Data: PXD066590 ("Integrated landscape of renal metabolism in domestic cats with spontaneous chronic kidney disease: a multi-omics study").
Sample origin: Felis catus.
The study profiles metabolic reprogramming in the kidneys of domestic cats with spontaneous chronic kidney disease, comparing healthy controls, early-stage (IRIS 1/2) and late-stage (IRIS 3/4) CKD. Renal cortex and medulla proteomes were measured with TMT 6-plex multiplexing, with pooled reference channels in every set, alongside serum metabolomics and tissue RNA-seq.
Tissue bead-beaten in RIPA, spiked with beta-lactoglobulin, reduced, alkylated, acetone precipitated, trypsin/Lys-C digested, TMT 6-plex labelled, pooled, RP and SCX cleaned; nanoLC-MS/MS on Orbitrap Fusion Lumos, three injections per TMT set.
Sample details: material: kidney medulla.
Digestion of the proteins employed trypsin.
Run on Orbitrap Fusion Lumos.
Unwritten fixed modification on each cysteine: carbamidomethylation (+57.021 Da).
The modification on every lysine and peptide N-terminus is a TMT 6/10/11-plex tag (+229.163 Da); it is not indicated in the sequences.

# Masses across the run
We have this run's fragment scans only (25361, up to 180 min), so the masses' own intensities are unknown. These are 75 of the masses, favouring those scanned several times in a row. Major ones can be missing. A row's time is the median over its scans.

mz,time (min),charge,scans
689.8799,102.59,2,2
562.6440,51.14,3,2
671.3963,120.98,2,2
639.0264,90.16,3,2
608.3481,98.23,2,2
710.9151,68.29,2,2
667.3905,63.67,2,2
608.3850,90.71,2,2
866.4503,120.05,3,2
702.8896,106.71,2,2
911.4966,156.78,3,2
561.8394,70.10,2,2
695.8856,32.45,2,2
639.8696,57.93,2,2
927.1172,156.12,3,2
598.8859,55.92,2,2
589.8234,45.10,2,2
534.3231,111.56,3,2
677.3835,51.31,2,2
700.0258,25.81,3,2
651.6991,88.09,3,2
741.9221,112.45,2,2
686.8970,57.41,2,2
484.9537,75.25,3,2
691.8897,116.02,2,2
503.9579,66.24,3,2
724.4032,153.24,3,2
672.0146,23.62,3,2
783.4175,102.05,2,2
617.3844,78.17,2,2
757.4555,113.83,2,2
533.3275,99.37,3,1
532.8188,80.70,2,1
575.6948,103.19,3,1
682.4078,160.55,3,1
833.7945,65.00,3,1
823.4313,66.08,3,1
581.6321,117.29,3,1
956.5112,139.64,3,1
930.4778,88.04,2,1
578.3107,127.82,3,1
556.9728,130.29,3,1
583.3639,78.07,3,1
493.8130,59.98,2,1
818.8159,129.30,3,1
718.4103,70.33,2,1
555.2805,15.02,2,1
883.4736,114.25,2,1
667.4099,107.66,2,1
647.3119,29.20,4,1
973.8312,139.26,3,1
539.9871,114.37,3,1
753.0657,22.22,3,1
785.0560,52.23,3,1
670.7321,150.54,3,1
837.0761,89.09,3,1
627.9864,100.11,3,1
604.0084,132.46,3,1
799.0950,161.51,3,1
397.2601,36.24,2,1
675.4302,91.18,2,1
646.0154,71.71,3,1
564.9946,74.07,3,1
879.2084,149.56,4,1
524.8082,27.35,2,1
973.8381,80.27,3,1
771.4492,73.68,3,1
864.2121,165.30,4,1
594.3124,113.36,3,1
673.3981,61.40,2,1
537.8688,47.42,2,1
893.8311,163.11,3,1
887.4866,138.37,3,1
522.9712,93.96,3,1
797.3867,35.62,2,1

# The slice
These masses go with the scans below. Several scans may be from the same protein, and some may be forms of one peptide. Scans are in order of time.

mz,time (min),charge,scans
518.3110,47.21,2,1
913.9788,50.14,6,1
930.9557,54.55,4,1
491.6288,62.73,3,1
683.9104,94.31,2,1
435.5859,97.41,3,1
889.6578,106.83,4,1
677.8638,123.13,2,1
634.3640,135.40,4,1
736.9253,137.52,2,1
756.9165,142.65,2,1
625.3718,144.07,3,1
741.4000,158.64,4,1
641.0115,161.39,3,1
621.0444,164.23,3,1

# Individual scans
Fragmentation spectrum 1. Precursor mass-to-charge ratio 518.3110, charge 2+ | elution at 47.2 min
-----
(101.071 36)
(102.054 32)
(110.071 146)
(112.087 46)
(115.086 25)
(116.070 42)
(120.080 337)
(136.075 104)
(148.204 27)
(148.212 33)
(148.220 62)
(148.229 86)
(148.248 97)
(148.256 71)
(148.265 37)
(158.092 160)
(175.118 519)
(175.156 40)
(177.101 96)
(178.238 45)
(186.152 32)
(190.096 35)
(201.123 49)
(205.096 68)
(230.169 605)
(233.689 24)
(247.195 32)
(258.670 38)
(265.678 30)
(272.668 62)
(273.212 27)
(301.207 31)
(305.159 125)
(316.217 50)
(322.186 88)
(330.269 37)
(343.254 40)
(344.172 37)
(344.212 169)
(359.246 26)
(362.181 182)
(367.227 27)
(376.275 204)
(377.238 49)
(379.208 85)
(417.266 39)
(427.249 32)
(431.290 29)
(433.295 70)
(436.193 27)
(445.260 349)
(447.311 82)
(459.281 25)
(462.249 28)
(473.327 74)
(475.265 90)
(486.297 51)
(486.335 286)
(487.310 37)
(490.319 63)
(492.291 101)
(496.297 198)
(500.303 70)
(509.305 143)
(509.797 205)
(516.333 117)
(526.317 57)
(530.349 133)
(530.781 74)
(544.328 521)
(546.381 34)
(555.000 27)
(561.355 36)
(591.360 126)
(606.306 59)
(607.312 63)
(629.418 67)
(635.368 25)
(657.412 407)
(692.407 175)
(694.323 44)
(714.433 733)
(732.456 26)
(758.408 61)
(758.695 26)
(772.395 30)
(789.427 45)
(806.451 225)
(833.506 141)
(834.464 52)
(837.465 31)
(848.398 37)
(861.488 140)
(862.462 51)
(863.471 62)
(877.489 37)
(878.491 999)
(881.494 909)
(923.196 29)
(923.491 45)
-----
What each peak is: {"y1+ +R": 175.118, "y2+ +F": 322.186, "y3+ +G": 379.208, "y4+ +L": 492.291, "y5+ +V": 591.360, "y6+ +T": 692.407, "b1+ +N": 344.212, "b2+ +T": 445.260, "b3+ +V": 544.328, "b4+ +L": 657.412, "b5+ +G": 714.433, "y1-NH3+": 158.092, "y2-NH3+": 305.159, "y3-NH3+": 362.181, "y4-NH3+": 475.265, "b2-H2O+": 427.249, "b3-H2O+": 526.317, "a1+": 316.217, "a2+": 417.266, "a3+": 516.333, "a4+": 629.418, "precursor-H2O++": 509.305, "precursor-NH3++": 509.797, "internal-GF-CO": 177.101, "internal-TV": 201.123, "internal-GF": 205.096, "immonium R-NH3": 112.087, "immonium F": 120.080, "tag ion": 230.169}
Top candidate: NTVLGFR
Probability correct: 99%

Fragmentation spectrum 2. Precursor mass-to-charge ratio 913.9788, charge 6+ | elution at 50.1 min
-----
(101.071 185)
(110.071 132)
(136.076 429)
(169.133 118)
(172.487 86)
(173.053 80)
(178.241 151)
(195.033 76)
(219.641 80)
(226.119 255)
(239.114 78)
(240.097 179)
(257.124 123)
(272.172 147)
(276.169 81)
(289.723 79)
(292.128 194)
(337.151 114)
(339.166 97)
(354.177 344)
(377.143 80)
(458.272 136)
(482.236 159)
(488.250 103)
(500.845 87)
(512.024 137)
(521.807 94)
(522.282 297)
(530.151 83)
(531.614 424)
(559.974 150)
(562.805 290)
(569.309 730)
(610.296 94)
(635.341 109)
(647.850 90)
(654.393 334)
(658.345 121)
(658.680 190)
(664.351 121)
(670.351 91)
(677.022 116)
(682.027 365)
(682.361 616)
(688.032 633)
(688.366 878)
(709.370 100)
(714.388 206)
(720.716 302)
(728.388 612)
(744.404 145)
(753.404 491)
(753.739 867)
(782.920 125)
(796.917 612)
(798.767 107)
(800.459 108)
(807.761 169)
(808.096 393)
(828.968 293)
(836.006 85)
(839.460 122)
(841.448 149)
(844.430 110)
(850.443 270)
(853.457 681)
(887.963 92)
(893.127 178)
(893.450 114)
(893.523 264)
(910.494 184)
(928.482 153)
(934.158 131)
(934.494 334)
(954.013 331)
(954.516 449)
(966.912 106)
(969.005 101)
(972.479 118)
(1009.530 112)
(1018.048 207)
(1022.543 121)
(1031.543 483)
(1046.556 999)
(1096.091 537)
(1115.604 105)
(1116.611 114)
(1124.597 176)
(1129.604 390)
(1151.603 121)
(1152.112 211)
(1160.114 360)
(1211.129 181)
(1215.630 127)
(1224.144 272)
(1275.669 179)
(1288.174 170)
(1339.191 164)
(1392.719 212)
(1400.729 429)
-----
What each peak is: -
Top candidate: none found

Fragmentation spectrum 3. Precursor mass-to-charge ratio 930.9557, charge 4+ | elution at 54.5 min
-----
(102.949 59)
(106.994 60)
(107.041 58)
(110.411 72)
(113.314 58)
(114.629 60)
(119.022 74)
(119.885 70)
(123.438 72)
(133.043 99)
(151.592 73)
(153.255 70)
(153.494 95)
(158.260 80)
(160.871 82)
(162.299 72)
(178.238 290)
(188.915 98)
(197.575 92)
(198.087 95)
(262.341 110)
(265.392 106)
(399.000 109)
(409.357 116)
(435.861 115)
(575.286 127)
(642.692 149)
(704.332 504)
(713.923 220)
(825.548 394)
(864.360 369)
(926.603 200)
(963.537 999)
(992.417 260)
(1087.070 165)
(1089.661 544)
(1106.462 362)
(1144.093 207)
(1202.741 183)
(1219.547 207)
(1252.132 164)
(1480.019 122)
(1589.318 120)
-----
What each peak is: {"y5+": 825.548, "y6+ +T": 926.603, "y7+ +Y": 1089.661, "y8+ +I": 1202.741, "y10++ +SH": 713.923, "y15++": 963.537, "y15+++": 642.692, "y17++ +SC": 1087.070, "y18++ +N": 1144.093, "b3+ +EES": 575.286, "b4+ +E": 704.332, "b5+ +C": 864.360, "b6+ +Q": 992.417, "b7+ +N": 1106.462, "b8+ +L": 1219.547, "immonium C(cam)": 133.043}
Top candidate: EESECQNLSQNSCPSSEVSHIYTPVKPR
Probability correct: 99%

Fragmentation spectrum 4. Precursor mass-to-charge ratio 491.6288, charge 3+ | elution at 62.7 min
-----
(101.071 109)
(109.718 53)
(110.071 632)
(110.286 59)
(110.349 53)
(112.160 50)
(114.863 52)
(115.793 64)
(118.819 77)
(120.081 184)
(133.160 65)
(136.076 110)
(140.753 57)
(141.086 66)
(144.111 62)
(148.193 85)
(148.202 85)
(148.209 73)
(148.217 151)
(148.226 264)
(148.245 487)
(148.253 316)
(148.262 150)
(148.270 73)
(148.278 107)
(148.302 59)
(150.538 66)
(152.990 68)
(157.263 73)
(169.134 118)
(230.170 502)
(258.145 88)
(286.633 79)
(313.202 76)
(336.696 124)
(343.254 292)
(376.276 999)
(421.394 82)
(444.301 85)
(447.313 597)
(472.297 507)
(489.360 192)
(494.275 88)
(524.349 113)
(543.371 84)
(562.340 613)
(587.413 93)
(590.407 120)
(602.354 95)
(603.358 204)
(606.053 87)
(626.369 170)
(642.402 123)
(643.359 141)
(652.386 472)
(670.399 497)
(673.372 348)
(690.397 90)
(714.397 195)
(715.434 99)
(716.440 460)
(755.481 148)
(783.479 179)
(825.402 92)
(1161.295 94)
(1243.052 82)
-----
What each peak is: {"y1+ +K": 376.276, "y2+ +A": 447.313, "y3+ +D": 562.340, "y4+ +Q": 690.397, "b1+ +L": 343.254, "b2+ +E": 472.297, "b4+ +PT": 670.399, "b5+ +L": 783.479, "y4-NH3+": 673.372, "y4-H2O++": 336.696, "b4-H2O+": 652.386, "a2+": 444.301, "a4+": 642.402, "a5+": 755.481, "immonium Q": 101.071, "tag ion": 230.170}
Top candidate: LEPTLQDAK
Probability correct: 99%

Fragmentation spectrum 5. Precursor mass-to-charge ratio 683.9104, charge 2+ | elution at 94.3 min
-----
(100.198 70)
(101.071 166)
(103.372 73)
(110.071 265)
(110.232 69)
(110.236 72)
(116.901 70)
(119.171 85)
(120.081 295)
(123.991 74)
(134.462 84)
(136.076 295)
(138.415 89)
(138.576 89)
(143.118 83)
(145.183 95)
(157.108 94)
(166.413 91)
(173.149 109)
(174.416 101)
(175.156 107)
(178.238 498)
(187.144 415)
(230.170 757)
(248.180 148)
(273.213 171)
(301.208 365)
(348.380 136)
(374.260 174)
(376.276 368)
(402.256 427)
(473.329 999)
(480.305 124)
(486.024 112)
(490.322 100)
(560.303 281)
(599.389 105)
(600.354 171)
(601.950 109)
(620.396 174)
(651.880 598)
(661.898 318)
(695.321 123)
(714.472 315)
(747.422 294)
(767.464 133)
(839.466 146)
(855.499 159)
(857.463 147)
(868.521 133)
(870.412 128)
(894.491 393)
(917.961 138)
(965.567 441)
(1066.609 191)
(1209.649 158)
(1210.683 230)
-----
What each peak is: {"y1+ +K": 376.276, "y2+ +P": 473.329, "y3+ +F": 620.396, "y4+ +F": 767.464, "y5+ +T": 868.521, "y6+ +P": 965.567, "y7+ +T": 1066.609, "b1+ +A": 301.208, "b2+ +T": 402.256, "b4+ +PT": 600.354, "b5+ +F": 747.422, "b6+ +F": 894.491, "a1+": 273.213, "a2+": 374.260, "immonium F": 120.081, "tag ion": 230.170}
Top candidate: ATPTFFPK
Probability correct: 99%

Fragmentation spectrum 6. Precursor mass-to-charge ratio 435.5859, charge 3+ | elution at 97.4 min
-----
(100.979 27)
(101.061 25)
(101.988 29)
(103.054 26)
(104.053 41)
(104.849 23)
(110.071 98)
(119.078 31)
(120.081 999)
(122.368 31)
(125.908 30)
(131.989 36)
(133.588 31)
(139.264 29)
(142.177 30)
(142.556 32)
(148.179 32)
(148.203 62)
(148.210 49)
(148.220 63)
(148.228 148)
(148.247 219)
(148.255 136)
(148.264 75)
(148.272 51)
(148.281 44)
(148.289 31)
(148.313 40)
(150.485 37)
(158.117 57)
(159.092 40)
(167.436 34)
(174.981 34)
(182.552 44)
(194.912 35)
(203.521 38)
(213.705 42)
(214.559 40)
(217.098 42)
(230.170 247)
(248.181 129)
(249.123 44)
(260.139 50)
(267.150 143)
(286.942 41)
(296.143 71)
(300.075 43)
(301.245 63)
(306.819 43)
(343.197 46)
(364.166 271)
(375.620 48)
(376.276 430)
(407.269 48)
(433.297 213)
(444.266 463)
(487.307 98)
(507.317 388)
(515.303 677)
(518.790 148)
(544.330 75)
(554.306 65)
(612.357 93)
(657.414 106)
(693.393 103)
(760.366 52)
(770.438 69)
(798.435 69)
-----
What each peak is: {"y1+ +K": 376.276, "y2+ +M": 507.317, "y3+ +W": 693.393, "b2+ +VD": 444.266, "b3+ +A": 515.303, "b4+ +P": 612.357, "b5+ +W": 798.435, "a1+": 301.245, "a3+": 487.307, "a5+": 770.438, "immonium M": 104.053, "immonium W": 159.092, "tag ion": 230.170}
Top candidate: VDAPWMK
Probability correct: 98%

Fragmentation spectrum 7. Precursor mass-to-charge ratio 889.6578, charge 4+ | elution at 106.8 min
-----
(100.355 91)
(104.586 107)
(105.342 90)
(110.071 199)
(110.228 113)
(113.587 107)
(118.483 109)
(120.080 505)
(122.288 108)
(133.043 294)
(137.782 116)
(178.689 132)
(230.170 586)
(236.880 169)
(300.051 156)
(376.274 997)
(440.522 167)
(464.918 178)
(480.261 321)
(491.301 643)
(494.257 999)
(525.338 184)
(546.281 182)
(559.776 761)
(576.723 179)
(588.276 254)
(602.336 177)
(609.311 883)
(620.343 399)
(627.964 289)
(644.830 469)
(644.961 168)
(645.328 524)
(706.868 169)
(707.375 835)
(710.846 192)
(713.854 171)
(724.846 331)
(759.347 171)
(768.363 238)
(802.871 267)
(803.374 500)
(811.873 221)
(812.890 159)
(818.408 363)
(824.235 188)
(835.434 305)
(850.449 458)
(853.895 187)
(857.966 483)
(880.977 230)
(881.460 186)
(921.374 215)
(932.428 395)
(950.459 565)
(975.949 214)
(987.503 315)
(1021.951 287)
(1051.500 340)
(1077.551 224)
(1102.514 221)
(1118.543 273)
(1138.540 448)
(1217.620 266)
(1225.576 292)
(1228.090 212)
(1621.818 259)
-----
What each peak is: {"y1+ +K": 376.274, "y2+ +D": 491.301, "y3+ +E": 620.343, "y4+ +S": 707.375, "y5+ +Q": 835.434, "y6+ +D": 950.459, "y7+ +T": 1051.500, "y8+ +S": 1138.540, "y9+ +S": 1225.576, "b6+": 850.449, "b7+ +H": 987.503, "b7++": 494.257, "b8+ +M": 1118.543, "b8++": 559.776, "b9+ +V": 1217.620, "b9++": 609.311, "b10++ +A": 644.830, "b11++ +C": 724.846, "b12++ +S": 768.363, "b13++ +S": 811.873, "y3-H2O+": 602.336, "y5-NH3+": 818.408, "b12-H2O++": 759.347, "b13-H2O++": 802.871, "b16-H2O++": 932.428, "immonium H": 110.071, "immonium F": 120.080, "immonium C(cam)": 133.043, "tag ion": 230.170, "b10++ iso1": 645.328, "b13-H2O++ iso1": 803.374}
Top candidate: LSESGFHMVACSSTGTCAFASSTDQSEDK
Probability correct: 99%

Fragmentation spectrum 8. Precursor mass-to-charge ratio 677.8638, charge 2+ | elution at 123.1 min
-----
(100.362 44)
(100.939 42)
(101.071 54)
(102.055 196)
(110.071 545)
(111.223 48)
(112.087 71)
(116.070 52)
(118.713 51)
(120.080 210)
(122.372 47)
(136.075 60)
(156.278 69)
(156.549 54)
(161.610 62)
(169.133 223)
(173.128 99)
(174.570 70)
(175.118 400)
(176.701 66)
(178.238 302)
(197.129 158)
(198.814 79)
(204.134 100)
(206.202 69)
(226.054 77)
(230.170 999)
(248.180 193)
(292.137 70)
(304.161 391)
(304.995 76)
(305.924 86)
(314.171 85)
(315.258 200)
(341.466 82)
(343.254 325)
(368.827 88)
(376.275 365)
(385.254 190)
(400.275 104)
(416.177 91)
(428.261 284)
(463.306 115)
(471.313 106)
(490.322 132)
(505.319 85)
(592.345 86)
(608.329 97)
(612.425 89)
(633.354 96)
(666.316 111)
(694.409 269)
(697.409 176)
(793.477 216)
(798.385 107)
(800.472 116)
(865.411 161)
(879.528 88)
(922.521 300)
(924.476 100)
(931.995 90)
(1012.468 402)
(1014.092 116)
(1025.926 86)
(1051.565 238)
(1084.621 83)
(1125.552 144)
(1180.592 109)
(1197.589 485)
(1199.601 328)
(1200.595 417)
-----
What each peak is: {"y1+ +R": 175.118, "y2+ +E": 304.161, "y7+": 865.411, "y8+ +F": 1012.468, "b1+ +I": 343.254, "b2+ +F": 490.322, "b4+ +GF": 694.409, "b5+ +V": 793.477, "b6+ +E": 922.521, "b7+ +E": 1051.565, "b8+ +E": 1180.592, "y3-NH3+": 416.177, "a1+": 315.258, "immonium E": 102.055, "immonium R-NH3": 112.087, "immonium F": 120.080, "tag ion": 230.170}
Top candidate: IFGFVEEER
Probability correct: 99%

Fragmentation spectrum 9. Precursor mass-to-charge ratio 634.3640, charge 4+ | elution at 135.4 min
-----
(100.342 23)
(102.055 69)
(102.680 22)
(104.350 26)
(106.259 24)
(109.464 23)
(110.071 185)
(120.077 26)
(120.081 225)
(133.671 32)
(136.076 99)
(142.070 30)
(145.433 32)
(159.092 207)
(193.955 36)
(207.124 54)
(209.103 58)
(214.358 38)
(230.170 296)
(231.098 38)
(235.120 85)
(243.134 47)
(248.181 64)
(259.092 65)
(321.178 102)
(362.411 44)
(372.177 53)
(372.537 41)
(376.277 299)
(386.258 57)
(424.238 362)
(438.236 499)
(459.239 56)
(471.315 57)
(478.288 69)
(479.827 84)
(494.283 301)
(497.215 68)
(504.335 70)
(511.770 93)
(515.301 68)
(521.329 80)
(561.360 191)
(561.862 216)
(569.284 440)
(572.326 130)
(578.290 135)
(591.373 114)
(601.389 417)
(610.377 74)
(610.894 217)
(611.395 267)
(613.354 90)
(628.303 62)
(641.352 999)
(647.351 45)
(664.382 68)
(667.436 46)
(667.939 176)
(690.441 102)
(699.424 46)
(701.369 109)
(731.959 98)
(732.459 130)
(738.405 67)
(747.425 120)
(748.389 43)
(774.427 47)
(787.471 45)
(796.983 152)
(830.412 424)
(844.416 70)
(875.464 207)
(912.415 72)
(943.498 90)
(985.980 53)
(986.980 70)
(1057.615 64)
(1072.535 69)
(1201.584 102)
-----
What each peak is: {"y1+ +K": 376.277, "y2+ +Q": 504.335, "y3+ +P": 601.389, "y4++ +K": 479.827, "y5++ +Y": 561.360, "y6++ +V": 610.894, "y7++ +I": 667.436, "y8++ +E": 731.959, "b2+ +DN": 459.239, "b3+ +L": 572.326, "b4+ +E": 701.369, "b5+ +E": 830.412, "b6+ +L": 943.498, "b7+ +E": 1072.535, "b8+ +E": 1201.584, "y4-NH3++": 471.315, "y9-H2O++": 787.471, "internal-LEE": 372.177, "immonium E": 102.055, "immonium Y": 136.076, "tag ion": 230.170, "y5++ iso1": 561.862, "y6++ iso1": 611.395, "y8++ iso1": 732.459}
Top candidate: DNLEELEEIVYKPQK
Probability correct: 99%

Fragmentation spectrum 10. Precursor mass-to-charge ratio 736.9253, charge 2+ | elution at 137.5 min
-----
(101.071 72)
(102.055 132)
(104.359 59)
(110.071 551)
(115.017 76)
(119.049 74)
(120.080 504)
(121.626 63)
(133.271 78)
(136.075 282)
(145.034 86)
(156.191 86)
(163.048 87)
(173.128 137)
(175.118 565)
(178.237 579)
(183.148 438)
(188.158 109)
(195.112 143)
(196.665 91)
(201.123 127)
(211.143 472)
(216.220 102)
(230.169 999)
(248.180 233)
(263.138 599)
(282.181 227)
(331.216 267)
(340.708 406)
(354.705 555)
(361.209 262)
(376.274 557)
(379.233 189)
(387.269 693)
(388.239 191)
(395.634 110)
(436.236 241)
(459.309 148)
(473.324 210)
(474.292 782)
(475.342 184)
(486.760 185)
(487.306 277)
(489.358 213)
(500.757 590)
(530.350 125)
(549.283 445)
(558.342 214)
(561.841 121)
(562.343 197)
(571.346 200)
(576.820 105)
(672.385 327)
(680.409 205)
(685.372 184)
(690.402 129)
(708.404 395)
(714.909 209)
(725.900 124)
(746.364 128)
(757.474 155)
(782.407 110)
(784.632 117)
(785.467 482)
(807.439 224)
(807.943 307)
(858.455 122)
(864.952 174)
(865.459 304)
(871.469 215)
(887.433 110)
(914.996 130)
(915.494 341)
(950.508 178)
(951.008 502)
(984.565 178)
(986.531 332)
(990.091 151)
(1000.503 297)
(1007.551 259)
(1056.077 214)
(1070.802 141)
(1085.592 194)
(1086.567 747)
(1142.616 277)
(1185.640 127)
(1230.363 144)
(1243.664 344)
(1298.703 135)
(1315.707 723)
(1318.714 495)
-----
What each peak is: {"y1+ +R": 175.118, "y3+ +VL": 387.269, "y8+": 915.494, "y9+ +A": 986.531, "y11+ +GV": 1142.616, "b1+ +T": 331.216, "b2+ +G": 388.239, "b3+ +V": 487.306, "b4+ +A": 558.342, "b6+ +GG": 672.385, "b7+ +L": 785.467, "b9+ +WD": 1086.567, "b10+ +V": 1185.640, "a3+": 459.309, "a4+": 530.350, "a7+": 757.474, "tag ion": 230.169}
Top candidate: TGVAGGLWDVLR
Probability correct: 99%

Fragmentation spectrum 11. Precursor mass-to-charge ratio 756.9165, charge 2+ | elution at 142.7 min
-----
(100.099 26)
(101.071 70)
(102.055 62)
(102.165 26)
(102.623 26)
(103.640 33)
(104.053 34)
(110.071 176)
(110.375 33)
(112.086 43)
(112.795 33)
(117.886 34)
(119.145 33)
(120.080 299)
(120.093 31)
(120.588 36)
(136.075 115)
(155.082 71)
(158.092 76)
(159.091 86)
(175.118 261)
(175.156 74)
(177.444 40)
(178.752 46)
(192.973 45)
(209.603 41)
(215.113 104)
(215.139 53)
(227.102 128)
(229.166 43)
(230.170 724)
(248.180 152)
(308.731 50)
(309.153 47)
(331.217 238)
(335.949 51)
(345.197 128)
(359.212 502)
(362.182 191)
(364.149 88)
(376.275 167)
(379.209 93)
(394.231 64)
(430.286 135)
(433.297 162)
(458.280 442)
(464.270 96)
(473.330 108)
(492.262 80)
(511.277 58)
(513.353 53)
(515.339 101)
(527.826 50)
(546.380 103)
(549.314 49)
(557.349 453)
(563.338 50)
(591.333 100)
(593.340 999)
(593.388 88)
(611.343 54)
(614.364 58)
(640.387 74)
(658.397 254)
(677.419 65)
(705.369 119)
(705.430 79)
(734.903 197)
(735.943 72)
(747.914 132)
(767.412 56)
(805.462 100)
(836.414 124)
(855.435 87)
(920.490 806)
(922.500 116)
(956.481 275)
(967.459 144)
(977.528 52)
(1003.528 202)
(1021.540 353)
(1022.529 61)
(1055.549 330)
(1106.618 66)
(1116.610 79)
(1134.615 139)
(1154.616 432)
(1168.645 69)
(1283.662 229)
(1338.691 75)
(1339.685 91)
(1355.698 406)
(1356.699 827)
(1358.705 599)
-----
What each peak is: {"y1+ +R": 175.118, "y3+ +FG": 379.209, "y5+ +TI": 593.340, "y7+ +FD": 855.435, "y8+ +T": 956.481, "y9+ +V": 1055.549, "y10+ +V": 1154.616, "b1+ +E": 359.212, "b2+ +V": 458.280, "b3+ +V": 557.349, "b4+ +T": 658.397, "b5+ +F": 805.462, "b6+ +D": 920.490, "b7+ +T": 1021.540, "b8+ +I": 1134.615, "y1-NH3+": 158.092, "y2-NH3+": 215.113, "y3-NH3+": 362.182, "b4-H2O+": 640.387, "b7-H2O+": 1003.528, "b8-H2O+": 1116.610, "a1+": 331.217, "a2+": 430.286, "precursor-H2O++": 747.914, "internal-TI": 215.139, "internal-TFD": 364.149, "immonium E": 102.055, "immonium R-NH3": 112.086, "immonium F": 120.080, "tag ion": 230.170}
Top candidate: EVVTFDTIFGR
Probability correct: 99%

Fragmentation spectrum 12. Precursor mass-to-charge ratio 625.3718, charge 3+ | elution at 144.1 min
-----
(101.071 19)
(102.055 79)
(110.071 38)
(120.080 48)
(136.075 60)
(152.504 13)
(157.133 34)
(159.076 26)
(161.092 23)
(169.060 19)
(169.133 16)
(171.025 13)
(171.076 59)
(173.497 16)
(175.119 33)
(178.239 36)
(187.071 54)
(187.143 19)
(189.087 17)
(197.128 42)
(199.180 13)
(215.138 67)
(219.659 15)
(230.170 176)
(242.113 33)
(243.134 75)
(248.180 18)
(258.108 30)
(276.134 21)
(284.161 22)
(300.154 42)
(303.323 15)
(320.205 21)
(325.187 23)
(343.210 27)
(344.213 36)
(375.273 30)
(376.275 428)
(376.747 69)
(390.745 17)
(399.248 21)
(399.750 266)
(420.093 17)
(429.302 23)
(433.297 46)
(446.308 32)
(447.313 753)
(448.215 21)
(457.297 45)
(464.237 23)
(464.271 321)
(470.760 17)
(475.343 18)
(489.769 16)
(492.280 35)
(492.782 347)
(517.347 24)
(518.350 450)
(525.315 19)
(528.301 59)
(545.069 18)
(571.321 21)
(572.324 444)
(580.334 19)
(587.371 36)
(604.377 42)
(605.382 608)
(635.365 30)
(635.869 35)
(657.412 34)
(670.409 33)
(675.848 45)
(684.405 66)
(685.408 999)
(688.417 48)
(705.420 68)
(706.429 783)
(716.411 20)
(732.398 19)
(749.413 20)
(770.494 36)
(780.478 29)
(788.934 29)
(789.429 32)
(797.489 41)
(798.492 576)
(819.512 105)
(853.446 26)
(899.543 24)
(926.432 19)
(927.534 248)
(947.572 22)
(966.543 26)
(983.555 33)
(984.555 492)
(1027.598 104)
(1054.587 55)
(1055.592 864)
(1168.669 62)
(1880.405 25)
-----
What each peak is: {"y1+ +K": 376.275, "y2+ +A": 447.313, "y3+ +A": 518.350, "y4+ +S": 605.382, "y5+ +T": 706.429, "y6+ +I": 819.512, "y8+ +GA": 947.572, "b1+ +N": 344.213, "b2+ +L": 457.297, "b3+ +D": 572.324, "b4+ +L": 685.408, "b5+ +L": 798.492, "b6+ +E": 927.534, "b7+ +G": 984.555, "b8+ +A": 1055.592, "b9+ +I": 1168.669, "y4-H2O+": 587.371, "y5-H2O+": 688.417, "b5-H2O+": 780.478, "b7-H2O+": 966.543, "a2+": 429.302, "a4+": 657.412, "a5+": 770.494, "a6+": 899.543, "a8+": 1027.598, "internal-SA": 159.076, "internal-TS-CO": 161.092, "internal-EG-H2O": 169.060, "internal-TS-H2O": 171.076, "internal-EG": 187.071, "internal-IT-CO": 187.143, "internal-TS": 189.087, "internal-IT-H2O": 197.128, "internal-IT": 215.138, "internal-LE": 243.134, "internal-EGA": 258.108, "internal-LEG": 300.154, "immonium E": 102.055, "tag ion": 230.170}
Top candidate: NLDLLEGAITSAAK
Probability correct: 99%

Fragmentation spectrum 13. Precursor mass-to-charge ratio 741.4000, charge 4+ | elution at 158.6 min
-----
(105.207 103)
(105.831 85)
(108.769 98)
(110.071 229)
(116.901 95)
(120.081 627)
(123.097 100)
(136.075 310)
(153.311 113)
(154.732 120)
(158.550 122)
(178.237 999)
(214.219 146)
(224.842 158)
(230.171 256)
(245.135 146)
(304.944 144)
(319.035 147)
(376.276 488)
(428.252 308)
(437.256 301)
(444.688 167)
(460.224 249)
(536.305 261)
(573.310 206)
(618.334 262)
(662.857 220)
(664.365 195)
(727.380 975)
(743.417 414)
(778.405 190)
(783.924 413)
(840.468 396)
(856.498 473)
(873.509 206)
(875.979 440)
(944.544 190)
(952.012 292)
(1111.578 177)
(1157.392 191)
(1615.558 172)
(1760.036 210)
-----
What each peak is: {"y1+ +K": 376.276, "y2+ +C": 536.305, "y3+ +Q": 664.365, "y4+ +N": 778.405, "b2+ +DD": 460.224, "b3+ +I": 573.310, "b10++": 662.857, "b11++ +E": 727.380, "b12++ +L": 783.924, "b13++ +I": 840.468, "b14++ +A": 875.979, "b9-H2O++": 618.334, "immonium H": 110.071, "immonium F": 120.081, "tag ion": 230.171}
Top candidate: DDIPVFLSHAELIASTFVNQCK
Probability correct: 99%

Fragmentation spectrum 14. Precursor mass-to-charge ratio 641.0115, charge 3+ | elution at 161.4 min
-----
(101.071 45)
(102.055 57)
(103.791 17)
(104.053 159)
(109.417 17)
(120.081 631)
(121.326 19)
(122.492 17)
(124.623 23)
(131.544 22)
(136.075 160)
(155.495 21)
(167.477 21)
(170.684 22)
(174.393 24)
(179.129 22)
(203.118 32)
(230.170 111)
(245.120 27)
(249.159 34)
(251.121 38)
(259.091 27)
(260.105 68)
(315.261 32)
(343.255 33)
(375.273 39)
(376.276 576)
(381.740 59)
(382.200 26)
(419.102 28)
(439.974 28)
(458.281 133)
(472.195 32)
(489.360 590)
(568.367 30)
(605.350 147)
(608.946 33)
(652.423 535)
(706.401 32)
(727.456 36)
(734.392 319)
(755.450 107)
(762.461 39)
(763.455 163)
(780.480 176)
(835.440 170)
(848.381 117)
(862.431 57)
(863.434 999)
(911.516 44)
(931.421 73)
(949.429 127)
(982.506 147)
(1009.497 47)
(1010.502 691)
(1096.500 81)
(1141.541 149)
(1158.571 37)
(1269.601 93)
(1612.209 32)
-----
What each peak is: {"y1+ +K": 376.276, "y2+ +L": 489.360, "y3+ +Y": 652.423, "y4+ +Q": 780.480, "y5+ +M": 911.516, "b1+ +L": 343.255, "b2+ +D": 458.281, "b3+ +F": 605.350, "b4+ +E": 734.392, "b5+ +E": 863.434, "b6+ +F": 1010.502, "b7+ +M": 1141.541, "b8+ +Q": 1269.601, "y4-NH3+": 763.455, "a1+": 315.261, "a4+": 706.401, "a5+": 835.440, "a6+": 982.506, "internal-EE": 259.091, "internal-MQ": 260.105, "immonium Q": 101.071, "immonium E": 102.055, "immonium M": 104.053, "immonium F": 120.081, "immonium Y": 136.075, "tag ion": 230.170}
Top candidate: LDFEEFMQYLK
Probability correct: 99%

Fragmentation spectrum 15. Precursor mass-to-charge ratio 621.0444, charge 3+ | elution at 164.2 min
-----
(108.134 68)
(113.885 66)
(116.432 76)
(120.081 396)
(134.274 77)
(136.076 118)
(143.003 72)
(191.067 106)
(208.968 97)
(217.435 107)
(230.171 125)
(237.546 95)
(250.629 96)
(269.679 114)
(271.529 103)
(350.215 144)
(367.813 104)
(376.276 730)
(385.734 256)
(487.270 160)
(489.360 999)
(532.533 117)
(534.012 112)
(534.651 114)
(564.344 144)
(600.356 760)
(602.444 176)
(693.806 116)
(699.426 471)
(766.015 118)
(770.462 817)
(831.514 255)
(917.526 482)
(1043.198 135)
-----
What each peak is: {"y1+ +K": 376.276, "y2+ +L": 489.360, "y3+ +L": 602.444, "y5+ +DN": 831.514, "b2+ +EQ": 487.270, "b3+ +L": 600.356, "b4+ +V": 699.426, "b5+ +A": 770.462, "b6+ +F": 917.526, "immonium F": 120.081, "tag ion": 230.171}
Top candidate: EQLVAFLDNLLK
Probability correct: 99%

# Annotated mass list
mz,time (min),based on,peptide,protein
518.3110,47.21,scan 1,NTVLGFR,DAO
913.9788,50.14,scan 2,unknown,-
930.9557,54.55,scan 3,EESECQNLSQNSCPSSEVSHIYTPVKPR,DNAI3
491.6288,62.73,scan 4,LEPTLQDAK,DAO
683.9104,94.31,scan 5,ATPTFFPK,GAA
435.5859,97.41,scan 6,VDAPWMK,DAO
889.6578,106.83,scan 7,LSESGFHMVACSSTGTCAFASSTDQSEDK,KCTD12
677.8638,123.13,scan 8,IFGFVEEER,MRC1
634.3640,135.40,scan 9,DNLEELEEIVYKPQK,DNAI3
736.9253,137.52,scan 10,TGVAGGLWDVLR,MRC1
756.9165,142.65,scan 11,EVVTFDTIFGR,VNN1
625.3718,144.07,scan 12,NLDLLEGAITSAAK,VNN1
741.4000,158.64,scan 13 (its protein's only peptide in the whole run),DDIPVFLSHAELIASTFVNQCK,ATXN10 (rests on one peptide)
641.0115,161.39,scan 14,LDFEEFMQYLK,SLC25A24
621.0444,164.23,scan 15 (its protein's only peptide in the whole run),EQLVAFLDNLLK,POLG2 (rests on one peptide)

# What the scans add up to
- Scans 1, 4 and 6: 3 peptides of D-amino-acid oxidase (DAO, A0ABI8ACL7). These scans cover residues 109-115, 305-311 and 366-374 of its 447 residues.
- Scans 3 and 9: 2 peptides of RNA helicase (DNAI3, A0ABI7X8E1). These scans cover residues 171-198 and 398-412 of its 884 residues.
- Scans 8 and 10: 2 peptides of Mannose receptor C-type 1 (MRC1, A0ABI7XE34). These scans cover residues 605-616 and 958-966 of its 1455 residues.
- Scans 11 and 12: 2 peptides of Pantetheinase (VNN1, A0ABI7XA64). These scans cover residues 57-70 and 196-206 of its 519 residues.